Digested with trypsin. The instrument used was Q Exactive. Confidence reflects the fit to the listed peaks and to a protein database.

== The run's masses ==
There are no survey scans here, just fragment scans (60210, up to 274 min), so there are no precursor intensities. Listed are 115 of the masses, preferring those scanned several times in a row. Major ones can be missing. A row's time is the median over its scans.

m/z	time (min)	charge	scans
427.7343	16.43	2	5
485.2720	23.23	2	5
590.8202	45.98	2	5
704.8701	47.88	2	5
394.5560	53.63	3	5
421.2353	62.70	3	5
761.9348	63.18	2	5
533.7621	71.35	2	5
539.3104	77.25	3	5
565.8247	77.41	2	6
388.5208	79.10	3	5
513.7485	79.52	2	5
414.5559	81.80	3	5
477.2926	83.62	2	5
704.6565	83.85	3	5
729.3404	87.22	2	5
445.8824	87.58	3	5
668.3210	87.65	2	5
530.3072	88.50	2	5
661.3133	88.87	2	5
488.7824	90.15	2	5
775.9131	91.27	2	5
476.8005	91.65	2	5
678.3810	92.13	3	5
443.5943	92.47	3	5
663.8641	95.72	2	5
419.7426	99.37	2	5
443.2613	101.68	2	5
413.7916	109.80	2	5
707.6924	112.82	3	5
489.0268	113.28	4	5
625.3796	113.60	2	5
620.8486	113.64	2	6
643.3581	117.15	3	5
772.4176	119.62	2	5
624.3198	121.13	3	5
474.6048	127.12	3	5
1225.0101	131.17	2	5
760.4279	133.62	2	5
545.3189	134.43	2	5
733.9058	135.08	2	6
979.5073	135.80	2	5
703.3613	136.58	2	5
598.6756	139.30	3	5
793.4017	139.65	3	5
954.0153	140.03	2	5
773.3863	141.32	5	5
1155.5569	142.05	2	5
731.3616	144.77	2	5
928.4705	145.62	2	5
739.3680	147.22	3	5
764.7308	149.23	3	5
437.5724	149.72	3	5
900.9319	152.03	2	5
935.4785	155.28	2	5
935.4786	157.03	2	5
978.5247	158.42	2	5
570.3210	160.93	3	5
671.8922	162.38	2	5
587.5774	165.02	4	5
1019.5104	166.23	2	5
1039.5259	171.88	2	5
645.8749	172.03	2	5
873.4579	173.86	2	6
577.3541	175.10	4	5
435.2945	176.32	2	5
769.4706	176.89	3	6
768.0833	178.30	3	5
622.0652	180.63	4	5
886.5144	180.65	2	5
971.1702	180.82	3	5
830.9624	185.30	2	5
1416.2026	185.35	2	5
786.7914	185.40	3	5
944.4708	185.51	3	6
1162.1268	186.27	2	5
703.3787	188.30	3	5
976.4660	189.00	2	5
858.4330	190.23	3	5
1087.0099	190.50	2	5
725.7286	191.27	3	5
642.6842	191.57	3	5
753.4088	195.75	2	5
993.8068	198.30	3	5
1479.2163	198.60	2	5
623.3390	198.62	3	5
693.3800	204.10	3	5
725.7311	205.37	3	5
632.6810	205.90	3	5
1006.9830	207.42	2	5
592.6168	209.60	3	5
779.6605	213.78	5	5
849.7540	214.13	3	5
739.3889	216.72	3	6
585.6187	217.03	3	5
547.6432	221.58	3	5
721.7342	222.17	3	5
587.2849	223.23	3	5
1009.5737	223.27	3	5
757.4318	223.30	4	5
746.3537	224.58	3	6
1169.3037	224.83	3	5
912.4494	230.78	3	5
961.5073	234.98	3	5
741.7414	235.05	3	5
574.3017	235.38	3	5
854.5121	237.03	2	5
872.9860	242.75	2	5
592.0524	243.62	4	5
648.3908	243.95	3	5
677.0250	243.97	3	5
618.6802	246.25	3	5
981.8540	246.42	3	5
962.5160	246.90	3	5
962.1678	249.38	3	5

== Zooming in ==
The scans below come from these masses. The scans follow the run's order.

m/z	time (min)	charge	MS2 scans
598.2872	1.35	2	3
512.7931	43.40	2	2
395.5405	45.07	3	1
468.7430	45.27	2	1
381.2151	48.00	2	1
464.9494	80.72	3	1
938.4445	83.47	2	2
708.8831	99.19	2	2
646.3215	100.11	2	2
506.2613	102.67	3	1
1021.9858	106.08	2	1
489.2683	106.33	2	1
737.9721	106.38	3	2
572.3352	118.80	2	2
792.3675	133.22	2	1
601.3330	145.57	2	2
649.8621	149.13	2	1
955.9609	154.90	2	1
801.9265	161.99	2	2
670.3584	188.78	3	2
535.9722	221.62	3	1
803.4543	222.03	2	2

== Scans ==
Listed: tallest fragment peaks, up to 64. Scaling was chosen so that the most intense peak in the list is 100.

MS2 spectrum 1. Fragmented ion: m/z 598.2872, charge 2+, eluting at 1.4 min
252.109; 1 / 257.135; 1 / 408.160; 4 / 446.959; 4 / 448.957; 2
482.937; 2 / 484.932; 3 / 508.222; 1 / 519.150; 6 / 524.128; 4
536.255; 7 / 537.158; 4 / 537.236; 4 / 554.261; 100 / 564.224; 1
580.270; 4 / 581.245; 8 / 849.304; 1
What each peak is: no assignments
What it could be: not identified

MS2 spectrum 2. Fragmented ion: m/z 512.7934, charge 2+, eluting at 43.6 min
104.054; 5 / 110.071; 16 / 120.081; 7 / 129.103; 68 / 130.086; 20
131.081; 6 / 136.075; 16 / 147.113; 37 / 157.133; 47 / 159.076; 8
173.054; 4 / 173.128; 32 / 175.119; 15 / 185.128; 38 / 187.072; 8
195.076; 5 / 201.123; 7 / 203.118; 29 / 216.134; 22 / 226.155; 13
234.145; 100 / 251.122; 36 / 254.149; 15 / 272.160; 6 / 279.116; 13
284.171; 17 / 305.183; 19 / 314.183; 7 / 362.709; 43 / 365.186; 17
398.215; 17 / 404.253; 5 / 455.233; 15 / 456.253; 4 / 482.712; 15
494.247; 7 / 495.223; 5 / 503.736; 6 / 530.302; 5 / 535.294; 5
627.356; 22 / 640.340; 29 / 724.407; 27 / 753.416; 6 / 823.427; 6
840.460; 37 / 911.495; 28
What each peak is:
147.113 y1
284.171 y2
398.215 y3
640.340 y5
840.460 y7
911.495 y8
456.253 y8^2
185.128 b2
272.160 b3
129.103 y1-H2O
130.086 y1-NH3
823.427 y7-NH3
254.149 b3-H2O
157.133 a2
110.071 imm H
What it could be:
1. IASIEINHK (confidence 0.99)

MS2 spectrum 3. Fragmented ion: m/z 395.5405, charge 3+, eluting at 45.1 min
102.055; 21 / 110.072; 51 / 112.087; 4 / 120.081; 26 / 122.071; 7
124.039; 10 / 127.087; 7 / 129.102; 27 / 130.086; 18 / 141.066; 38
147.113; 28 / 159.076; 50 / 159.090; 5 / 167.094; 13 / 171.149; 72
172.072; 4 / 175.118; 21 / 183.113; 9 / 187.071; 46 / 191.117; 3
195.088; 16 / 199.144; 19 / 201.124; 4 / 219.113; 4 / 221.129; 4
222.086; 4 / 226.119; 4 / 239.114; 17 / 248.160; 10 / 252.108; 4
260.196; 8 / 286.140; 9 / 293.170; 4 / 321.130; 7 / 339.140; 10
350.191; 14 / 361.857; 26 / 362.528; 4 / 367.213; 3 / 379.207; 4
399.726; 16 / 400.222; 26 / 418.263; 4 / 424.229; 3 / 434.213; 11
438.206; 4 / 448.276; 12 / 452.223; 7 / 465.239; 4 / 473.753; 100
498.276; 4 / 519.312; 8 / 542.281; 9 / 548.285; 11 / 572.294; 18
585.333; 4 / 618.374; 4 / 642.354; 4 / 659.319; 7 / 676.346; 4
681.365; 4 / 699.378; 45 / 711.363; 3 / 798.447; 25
What each peak is:
175.118 y1
572.294 y4
400.222 y6^2
473.753 y7^2
542.281 y8^2
361.857 y8^3
239.114 b2
711.363 y5-NH3
465.239 y7-NH3^2
110.072 imm H
112.087 imm R-NH3
120.081 imm F
159.090 imm W
What it could be:
1. THFARPNWR (confidence 0.99)

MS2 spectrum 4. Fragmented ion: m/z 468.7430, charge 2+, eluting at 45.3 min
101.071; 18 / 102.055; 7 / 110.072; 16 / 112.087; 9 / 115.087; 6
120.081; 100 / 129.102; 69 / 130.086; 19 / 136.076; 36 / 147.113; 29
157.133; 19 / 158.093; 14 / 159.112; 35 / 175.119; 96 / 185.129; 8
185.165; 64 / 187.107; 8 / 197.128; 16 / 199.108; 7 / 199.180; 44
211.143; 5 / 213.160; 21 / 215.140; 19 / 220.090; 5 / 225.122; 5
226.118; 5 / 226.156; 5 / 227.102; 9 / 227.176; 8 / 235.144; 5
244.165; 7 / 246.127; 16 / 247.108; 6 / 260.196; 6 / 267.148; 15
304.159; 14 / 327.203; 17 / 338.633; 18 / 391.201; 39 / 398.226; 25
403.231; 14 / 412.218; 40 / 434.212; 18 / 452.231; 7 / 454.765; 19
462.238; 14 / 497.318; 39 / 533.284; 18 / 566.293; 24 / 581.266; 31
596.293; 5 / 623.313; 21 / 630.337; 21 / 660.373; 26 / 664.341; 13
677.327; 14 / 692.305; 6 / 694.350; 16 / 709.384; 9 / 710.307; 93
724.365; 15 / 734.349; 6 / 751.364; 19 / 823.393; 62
What each peak is: no assignments
What it could be: unidentified

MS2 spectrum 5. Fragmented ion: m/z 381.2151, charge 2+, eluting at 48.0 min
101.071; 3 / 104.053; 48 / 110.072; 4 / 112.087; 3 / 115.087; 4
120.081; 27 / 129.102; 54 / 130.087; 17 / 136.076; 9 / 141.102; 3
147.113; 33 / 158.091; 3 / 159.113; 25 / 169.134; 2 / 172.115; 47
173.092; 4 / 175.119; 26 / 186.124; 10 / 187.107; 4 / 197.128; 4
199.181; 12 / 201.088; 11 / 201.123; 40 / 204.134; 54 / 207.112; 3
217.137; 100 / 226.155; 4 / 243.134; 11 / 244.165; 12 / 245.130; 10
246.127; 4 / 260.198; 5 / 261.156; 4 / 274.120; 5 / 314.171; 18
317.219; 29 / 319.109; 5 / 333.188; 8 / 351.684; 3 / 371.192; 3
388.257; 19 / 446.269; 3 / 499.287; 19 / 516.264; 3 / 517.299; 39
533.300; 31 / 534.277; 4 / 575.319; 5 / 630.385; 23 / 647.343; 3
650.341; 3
What each peak is:
147.113 y1
204.134 y2
317.219 y3
388.257 y4
517.299 y5
630.385 y6
245.130 b2
129.102 y1-H2O
130.087 y1-NH3
186.124 y2-H2O
187.107 y2-NH3
499.287 y5-H2O
217.137 a2
173.092 internal EA-CO
201.088 internal EA
243.134 internal IE
314.171 internal IEA
371.192 internal EALG
104.053 imm M
What it could be:
1. MIEALGK (confidence 0.98)

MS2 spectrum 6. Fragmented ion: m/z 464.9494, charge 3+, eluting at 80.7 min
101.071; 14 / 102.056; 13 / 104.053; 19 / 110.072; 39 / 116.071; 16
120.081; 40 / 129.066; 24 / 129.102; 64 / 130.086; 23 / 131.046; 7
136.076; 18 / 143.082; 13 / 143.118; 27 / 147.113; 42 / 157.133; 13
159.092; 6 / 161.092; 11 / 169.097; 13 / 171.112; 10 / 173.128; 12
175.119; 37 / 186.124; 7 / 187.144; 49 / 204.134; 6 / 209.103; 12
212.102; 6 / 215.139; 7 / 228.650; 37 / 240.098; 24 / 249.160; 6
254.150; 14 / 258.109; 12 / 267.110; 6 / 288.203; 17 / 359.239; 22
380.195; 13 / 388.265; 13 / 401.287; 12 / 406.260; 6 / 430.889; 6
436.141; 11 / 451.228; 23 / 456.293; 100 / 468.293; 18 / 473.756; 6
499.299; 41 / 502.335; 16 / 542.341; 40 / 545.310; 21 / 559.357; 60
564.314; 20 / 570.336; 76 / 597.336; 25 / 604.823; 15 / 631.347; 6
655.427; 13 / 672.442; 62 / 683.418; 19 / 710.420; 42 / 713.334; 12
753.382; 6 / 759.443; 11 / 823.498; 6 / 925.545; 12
What each peak is: no assignments
What it could be: none found

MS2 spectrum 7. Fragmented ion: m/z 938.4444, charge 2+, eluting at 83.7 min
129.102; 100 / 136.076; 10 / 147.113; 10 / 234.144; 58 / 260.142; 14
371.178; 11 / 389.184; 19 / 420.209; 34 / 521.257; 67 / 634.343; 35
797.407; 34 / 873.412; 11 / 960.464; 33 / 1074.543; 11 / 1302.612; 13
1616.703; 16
What each peak is:
147.113 y1
234.144 y2
420.209 y4
521.257 y5
634.343 y6
797.407 y7
960.464 y8
1302.612 y11
260.142 b2
389.184 b3
129.102 y1-H2O
371.178 b3-H2O
136.076 imm Y
What it could be:
1. MKEGQNDIYYITGESK (confidence 0.99)

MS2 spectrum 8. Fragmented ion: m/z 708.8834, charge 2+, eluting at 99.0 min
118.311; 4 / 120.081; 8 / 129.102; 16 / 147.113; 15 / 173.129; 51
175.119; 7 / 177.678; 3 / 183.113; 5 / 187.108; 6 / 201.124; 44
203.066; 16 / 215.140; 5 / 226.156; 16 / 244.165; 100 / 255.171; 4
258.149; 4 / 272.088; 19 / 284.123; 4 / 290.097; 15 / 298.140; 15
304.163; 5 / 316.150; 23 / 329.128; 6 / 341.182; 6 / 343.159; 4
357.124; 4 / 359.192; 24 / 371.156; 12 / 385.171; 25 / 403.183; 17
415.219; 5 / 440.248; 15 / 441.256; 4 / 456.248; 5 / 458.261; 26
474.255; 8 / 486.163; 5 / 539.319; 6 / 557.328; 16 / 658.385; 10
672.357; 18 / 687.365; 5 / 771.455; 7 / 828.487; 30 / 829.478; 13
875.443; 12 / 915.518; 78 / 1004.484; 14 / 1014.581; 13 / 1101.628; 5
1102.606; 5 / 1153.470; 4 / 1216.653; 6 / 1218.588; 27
What each peak is:
147.113 y1
244.165 y2
359.192 y3
458.261 y4
557.328 y5
658.385 y6
771.455 y7
828.487 y8
915.518 y9
1014.581 y10
1101.628 y11
1216.653 y12
201.124 b2
316.150 b3
403.183 b4
129.102 y1-H2O
226.156 y2-H2O
341.182 y3-H2O
440.248 y4-H2O
539.319 y5-H2O
183.113 b2-H2O
298.140 b3-H2O
385.171 b4-H2O
173.129 a2
187.108 internal SV
203.066 internal SD
215.140 internal LT
272.088 internal SDS-H2O
290.097 internal SDS
What it could be:
1. LSDSVSGLTVVDPK (confidence 0.99)
Another precursor seems to contribute: TVDVEELTVEER, charge 2, m/z 709.85; its peaks: y1 175.119, y2 304.163, b4 415.219, y7 875.443, y8 1004.484, y10 1218.588

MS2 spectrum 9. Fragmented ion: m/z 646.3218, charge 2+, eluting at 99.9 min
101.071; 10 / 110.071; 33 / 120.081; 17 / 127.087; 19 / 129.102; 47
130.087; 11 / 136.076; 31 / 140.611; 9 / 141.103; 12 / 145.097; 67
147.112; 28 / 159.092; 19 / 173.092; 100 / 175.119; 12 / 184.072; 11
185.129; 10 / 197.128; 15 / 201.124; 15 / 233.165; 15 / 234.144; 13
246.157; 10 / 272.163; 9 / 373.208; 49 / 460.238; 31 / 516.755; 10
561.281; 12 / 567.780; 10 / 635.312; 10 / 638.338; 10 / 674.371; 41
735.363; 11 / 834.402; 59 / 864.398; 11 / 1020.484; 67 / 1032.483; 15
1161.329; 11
What each peak is:
147.112 y1
373.208 y3
460.238 y4
561.281 y5
674.371 y6
834.402 y7
1020.484 y8
173.092 b2
272.163 b3
129.102 y1-H2O
130.087 y1-NH3
145.097 a2
159.092 imm W
What it could be:
1. TAVWC[+57.0215]LTSPEK (confidence 0.99)

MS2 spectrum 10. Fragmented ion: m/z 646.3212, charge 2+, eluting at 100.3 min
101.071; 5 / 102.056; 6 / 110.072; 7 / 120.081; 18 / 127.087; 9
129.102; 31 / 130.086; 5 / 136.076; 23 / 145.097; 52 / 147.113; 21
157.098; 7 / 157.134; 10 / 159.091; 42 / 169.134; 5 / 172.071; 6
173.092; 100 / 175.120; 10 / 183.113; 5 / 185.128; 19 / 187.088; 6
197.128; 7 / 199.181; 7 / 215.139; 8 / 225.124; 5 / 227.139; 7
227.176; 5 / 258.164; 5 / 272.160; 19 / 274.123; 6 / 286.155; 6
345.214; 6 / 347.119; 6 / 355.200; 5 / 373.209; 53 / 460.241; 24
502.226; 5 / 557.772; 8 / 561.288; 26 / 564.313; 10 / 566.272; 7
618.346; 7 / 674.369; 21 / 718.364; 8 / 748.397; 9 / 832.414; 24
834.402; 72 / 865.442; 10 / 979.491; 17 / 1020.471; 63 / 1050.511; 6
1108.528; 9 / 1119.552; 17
Same precursor as scan 9 and at about the same time. The peaks in common include scan 9's b3, y1, y3, y4, y5, y6, y7 and y8.
What each peak is:
147.113 y1
373.209 y3
460.241 y4
561.288 y5
674.369 y6
834.402 y7
1020.471 y8
1119.552 y9
173.092 b2
272.160 b3
129.102 y1-H2O
130.086 y1-NH3
355.200 y3-H2O
502.226 y8-NH3^2
145.097 a2
197.128 internal LT-H2O
215.139 internal LT
274.123 internal C[+57.0215]L
286.155 internal VW
347.119 internal WC[+57.0215]
102.056 imm E
159.091 imm W
What it could be:
1. TAVWC[+57.0215]LTSPEK (confidence 0.99)

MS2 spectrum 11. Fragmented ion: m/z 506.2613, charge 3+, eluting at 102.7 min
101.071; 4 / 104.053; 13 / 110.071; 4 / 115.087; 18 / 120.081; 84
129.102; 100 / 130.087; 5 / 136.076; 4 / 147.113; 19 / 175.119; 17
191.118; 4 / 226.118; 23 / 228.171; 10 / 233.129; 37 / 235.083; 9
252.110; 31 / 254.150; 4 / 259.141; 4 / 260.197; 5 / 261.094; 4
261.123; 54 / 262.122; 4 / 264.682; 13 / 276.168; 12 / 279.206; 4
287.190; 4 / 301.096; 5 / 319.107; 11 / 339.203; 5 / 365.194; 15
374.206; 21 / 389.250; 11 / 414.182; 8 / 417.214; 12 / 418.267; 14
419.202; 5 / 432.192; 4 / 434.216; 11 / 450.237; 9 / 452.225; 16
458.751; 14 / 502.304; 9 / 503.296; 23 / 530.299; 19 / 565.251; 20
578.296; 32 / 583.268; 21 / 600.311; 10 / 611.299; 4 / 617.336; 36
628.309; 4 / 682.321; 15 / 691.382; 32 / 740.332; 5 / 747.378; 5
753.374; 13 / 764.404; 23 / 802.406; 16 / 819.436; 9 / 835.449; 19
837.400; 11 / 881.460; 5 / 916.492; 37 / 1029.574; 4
What each peak is:
175.119 y1
276.168 y2
389.250 y3
503.296 y4
617.336 y5
764.404 y6
835.449 y7
252.110 b2
365.194 b3
583.268 b5
753.374 b7
259.141 y2-NH3
600.311 y5-NH3
747.378 y6-NH3
916.492 y8-H2O
458.751 y8-H2O^2
235.083 b2-NH3
419.202 b4-NH3
565.251 b5-H2O
104.053 imm M
110.071 imm H
120.081 imm F
What it could be:
1. NHLAM[+15.9949]VAFNNITR (confidence 0.99)
Another precursor seems to contribute: VKPYLPQIC[+57.0215]GTIK, charge 3, m/z 506.29; its peaks: y1 147.113, b2 228.171, y2 260.197, y4 418.267, y5 578.296, y6 691.382, y7 819.436, y9 1029.574

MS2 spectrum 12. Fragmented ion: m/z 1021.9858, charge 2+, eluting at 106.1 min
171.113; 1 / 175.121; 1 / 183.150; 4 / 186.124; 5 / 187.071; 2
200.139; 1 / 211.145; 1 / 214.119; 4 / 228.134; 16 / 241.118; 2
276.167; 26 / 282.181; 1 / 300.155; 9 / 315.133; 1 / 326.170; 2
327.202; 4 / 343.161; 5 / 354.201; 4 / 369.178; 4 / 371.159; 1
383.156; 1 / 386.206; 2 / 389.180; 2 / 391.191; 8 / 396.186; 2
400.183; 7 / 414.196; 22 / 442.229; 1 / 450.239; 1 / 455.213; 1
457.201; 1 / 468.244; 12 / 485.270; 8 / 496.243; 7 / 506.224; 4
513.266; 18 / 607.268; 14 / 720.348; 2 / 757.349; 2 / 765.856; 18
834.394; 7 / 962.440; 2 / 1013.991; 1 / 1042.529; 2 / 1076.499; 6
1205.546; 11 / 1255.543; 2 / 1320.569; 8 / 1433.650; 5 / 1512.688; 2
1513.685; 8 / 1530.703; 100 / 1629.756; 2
What each peak is: no assignments
What it could be: no reliable match

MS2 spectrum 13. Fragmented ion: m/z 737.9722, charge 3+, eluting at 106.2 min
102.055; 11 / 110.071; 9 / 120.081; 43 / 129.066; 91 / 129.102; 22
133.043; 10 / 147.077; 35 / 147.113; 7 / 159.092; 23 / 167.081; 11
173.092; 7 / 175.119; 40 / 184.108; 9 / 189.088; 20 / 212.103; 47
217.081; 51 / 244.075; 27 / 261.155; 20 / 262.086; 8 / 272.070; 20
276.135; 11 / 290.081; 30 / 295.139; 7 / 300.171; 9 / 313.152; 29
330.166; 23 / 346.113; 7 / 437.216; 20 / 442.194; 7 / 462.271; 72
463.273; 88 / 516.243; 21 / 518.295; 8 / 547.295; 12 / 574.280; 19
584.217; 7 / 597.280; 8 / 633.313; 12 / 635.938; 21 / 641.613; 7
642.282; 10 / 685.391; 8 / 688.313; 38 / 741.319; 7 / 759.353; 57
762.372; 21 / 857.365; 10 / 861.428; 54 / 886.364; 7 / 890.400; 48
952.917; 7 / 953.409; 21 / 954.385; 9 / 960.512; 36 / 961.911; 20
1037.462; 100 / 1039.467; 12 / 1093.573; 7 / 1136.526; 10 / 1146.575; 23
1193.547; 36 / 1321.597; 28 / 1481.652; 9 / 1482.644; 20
What each peak is: no assignments
What it could be: not identified

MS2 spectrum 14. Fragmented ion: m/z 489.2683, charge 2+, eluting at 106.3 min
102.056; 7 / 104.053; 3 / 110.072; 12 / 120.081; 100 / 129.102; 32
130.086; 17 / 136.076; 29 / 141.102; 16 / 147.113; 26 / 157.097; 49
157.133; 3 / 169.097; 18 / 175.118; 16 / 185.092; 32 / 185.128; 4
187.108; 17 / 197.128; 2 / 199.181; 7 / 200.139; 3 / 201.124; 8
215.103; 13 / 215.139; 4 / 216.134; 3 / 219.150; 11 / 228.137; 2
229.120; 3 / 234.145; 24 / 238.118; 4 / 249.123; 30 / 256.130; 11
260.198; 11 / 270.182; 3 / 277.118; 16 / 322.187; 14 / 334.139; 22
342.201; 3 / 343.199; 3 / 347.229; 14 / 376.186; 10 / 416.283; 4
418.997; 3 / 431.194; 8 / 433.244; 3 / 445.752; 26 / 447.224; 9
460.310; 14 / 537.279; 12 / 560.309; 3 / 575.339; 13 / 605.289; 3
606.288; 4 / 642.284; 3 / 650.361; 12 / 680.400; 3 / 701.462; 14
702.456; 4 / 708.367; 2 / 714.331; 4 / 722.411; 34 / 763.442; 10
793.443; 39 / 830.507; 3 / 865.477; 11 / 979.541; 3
What each peak is:
147.113 y1
234.145 y2
347.229 y3
460.310 y4
575.339 y5
722.411 y6
793.443 y7
445.752 y8^2
185.092 b2
256.130 b3
129.102 y1-H2O
130.086 y1-NH3
216.134 y2-H2O
238.118 b3-H2O
157.097 a2
228.137 a3
141.102 internal PA-CO
169.097 internal PA
201.124 internal LS
229.120 internal DL
334.139 internal AFD
342.201 internal DLL
376.186 internal FDL
431.194 internal PAFD
447.224 internal AFDL
120.081 imm F
What it could be:
1. SPAFDLLSK (confidence 0.99)

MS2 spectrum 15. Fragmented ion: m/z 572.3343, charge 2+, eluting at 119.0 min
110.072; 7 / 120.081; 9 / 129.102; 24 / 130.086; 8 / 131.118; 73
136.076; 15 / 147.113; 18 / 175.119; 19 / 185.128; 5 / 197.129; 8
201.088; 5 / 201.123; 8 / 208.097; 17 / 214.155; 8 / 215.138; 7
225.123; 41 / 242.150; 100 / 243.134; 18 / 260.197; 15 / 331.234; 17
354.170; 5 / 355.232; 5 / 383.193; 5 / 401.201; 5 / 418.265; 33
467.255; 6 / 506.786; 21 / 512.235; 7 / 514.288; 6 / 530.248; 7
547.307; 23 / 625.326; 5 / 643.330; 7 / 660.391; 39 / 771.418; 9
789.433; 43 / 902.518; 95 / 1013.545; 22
What each peak is:
147.113 y1
260.197 y2
331.234 y3
418.265 y4
547.307 y5
660.391 y6
789.433 y7
902.518 y8
242.150 b2
355.232 b3
129.102 y1-H2O
130.086 y1-NH3
771.418 y7-H2O
1013.545 y9-NH3
506.786 y9-H2O^2
225.123 b2-NH3
214.155 a2
185.128 internal AL
215.138 internal IE-CO
243.134 internal IE
401.201 internal LESA
What it could be:
1. LQIELESALK (confidence 0.99)

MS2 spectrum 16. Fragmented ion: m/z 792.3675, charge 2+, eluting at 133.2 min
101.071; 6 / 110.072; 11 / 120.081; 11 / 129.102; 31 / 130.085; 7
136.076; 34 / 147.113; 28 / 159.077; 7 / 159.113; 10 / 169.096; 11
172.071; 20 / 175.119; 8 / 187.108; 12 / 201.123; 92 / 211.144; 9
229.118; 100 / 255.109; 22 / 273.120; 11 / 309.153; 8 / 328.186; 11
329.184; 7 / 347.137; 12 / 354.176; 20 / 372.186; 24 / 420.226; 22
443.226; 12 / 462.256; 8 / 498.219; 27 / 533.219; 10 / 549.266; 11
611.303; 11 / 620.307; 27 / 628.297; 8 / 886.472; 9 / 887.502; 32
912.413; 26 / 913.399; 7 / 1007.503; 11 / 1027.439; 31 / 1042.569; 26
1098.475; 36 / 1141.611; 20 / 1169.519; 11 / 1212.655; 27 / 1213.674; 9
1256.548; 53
What each peak is:
147.113 y1
420.226 y3
549.266 y4
620.307 y5
912.413 y7
1027.439 y8
1098.475 y9
1169.519 y10
1256.548 y11
229.118 b2
328.186 b3
129.102 y1-H2O
130.085 y1-NH3
201.123 a2
159.077 internal SA
159.113 internal VS-CO
169.096 internal VS-H2O
187.108 internal VS
329.184 internal VSAA
136.076 imm Y
What it could be:
1. DLVSAADYEAEC[+57.0215]LK (confidence 0.99)

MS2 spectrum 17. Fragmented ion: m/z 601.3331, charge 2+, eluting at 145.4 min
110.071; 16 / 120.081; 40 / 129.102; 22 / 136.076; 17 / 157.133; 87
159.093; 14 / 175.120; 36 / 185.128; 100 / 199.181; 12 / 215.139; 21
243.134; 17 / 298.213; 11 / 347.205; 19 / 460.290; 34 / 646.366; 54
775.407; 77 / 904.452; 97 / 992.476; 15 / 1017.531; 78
What each peak is:
175.120 y1
347.205 y3
460.290 y4
646.366 y5
775.407 y6
904.452 y7
1017.531 y8
185.128 b2
298.213 b3
157.133 a2
215.139 internal LE-CO
243.134 internal LE
159.093 imm W
What it could be:
1. ALLEEWIATR (confidence 0.99)

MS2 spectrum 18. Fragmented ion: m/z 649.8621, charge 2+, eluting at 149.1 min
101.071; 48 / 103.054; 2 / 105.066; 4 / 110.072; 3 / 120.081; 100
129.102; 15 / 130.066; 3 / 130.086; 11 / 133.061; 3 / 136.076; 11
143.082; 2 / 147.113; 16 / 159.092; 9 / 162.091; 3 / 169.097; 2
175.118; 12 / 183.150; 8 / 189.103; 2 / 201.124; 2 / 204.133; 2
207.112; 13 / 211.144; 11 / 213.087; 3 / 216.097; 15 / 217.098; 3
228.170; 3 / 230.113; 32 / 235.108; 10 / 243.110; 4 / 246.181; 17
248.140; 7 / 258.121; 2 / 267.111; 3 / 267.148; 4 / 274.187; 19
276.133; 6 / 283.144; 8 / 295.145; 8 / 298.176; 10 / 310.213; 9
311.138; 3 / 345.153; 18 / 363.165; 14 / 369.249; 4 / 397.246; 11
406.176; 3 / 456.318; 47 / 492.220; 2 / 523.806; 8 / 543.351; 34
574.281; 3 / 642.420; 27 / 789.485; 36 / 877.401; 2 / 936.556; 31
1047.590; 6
What each peak is:
147.113 y1
246.181 y2
456.318 y4
543.351 y5
642.420 y6
789.485 y7
936.556 y8
235.108 b2
363.165 b3
129.102 y1-H2O
130.086 y1-NH3
228.170 y2-H2O
1047.590 y9-NH3
523.806 y9-H2O^2
217.098 b2-H2O
345.153 b3-H2O
492.220 b4-H2O
207.112 a2
183.150 internal PL-CO
211.144 internal PL
216.097 internal SQ
248.140 internal QF-CO
267.148 internal FF-CO
276.133 internal QF
295.145 internal FF
298.176 internal SPL
310.213 internal PLV
397.246 internal VSPL
101.071 imm Q
120.081 imm F
What it could be:
1. FSQFFVSPLVK (confidence 0.99)

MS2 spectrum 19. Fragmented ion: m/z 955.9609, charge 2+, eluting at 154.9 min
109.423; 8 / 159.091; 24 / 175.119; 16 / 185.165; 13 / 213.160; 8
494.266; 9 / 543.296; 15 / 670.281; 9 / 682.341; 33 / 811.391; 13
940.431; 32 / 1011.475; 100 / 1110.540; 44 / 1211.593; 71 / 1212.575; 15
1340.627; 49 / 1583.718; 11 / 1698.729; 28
What each peak is: no assignments
What it could be: no reliable match

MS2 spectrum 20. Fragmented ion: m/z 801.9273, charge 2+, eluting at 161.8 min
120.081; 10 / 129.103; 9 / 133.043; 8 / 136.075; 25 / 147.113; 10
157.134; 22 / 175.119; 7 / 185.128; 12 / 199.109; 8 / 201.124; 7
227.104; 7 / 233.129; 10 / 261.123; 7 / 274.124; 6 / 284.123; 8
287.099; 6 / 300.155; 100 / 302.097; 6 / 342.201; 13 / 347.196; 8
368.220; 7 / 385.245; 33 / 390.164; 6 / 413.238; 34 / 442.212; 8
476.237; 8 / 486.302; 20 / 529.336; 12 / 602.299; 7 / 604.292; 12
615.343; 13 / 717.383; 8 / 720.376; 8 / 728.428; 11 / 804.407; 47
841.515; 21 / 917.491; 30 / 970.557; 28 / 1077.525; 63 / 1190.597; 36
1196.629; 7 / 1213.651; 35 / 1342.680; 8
What each peak is:
147.113 y1
347.196 y3
476.237 y4
604.292 y5
717.383 y6
804.407 y7
917.491 y8
1077.525 y9
1190.597 y10
185.128 b2
300.155 b3
413.238 b4
129.103 y1-H2O
157.134 a2
385.245 a4
201.124 internal LS
274.124 internal LC[+57.0215]
342.201 internal DLL
133.043 imm C(cam)
What it could be:
1. LADLLC[+57.0215]LSLQEAEK (confidence 0.99)

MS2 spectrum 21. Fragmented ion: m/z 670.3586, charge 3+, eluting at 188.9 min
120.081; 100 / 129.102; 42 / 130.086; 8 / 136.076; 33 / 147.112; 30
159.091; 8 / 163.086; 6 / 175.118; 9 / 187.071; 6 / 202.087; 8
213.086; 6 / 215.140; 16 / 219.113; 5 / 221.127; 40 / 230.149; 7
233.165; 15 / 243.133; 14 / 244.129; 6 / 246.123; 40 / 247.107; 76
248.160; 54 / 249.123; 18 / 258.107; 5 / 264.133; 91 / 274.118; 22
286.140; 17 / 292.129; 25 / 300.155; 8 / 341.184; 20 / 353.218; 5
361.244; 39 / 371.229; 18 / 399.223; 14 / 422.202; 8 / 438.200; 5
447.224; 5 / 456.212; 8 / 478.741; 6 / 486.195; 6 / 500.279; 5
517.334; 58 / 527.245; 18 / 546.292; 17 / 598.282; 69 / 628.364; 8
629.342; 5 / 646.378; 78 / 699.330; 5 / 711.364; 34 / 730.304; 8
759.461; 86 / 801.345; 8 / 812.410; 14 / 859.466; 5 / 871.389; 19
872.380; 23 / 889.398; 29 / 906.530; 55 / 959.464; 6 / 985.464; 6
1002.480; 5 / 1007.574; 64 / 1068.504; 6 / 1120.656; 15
What each peak is: no assignments
What it could be: no peptide assigned

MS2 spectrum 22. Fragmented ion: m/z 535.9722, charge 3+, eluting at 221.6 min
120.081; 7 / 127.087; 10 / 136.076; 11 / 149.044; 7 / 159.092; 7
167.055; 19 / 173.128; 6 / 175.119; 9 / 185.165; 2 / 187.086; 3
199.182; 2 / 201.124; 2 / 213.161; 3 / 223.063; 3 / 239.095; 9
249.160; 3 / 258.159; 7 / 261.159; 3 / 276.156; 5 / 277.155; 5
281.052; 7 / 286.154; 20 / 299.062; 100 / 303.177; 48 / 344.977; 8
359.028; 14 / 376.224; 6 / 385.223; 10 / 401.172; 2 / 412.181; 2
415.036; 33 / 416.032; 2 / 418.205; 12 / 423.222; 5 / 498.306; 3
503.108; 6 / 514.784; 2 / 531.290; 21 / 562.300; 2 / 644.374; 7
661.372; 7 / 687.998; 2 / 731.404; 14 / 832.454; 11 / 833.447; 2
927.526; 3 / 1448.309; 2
What each peak is:
175.119 y1
303.177 y2
418.205 y3
531.290 y4
644.374 y5
731.404 y6
832.454 y7
286.154 b2
385.223 b3
498.306 b4
661.372 b5
401.172 y3-NH3
927.526 y8-H2O
258.159 a2
173.128 internal SL-CO
185.165 internal VL-CO
201.124 internal SL
213.161 internal VL
249.160 internal LY-CO
277.155 internal LY
376.224 internal VLY
562.300 internal WVLY
136.076 imm Y
159.092 imm W
What it could be:
1. VWVLYLTSLLDQR (confidence 0.99)

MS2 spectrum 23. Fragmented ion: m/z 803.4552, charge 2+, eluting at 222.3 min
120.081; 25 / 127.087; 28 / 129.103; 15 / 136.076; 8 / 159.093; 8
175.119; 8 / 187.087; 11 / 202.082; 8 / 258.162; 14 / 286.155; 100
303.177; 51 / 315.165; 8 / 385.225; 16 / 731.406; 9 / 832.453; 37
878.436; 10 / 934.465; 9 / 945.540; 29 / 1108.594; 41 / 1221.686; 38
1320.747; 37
The same neutral mass as scan 22, at another charge. The peaks in common include that scan's b2, b3, y1, y2, y6 and y7.
What each peak is:
175.119 y1
303.177 y2
731.406 y6
832.453 y7
945.540 y8
1108.594 y9
1221.686 y10
1320.747 y11
286.155 b2
385.225 b3
258.162 a2
136.076 imm Y
159.093 imm W
What it could be:
1. VWVLYLTSLLDQR (confidence 0.99)

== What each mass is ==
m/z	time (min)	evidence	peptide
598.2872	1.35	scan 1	not assigned
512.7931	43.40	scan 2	IASIEINHK
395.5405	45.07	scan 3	THFARPNWR
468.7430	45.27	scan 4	not assigned
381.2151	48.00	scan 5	MIEALGK
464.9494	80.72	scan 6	not assigned
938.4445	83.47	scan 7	MKEGQNDIYYITGESK
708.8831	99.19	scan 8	LSDSVSGLTVVDPK
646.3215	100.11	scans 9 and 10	TAVWC[+57.0215]LTSPEK
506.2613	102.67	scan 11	NHLAM[+15.9949]VAFNNITR
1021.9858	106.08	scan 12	not assigned
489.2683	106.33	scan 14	SPAFDLLSK
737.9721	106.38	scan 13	not assigned
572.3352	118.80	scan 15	LQIELESALK
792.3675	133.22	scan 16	DLVSAADYEAEC[+57.0215]LK
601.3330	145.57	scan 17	ALLEEWIATR
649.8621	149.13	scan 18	FSQFFVSPLVK
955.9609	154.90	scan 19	not assigned
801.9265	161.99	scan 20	LADLLC[+57.0215]LSLQEAEK
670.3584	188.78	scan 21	not assigned
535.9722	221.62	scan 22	VWVLYLTSLLDQR
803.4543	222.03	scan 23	VWVLYLTSLLDQR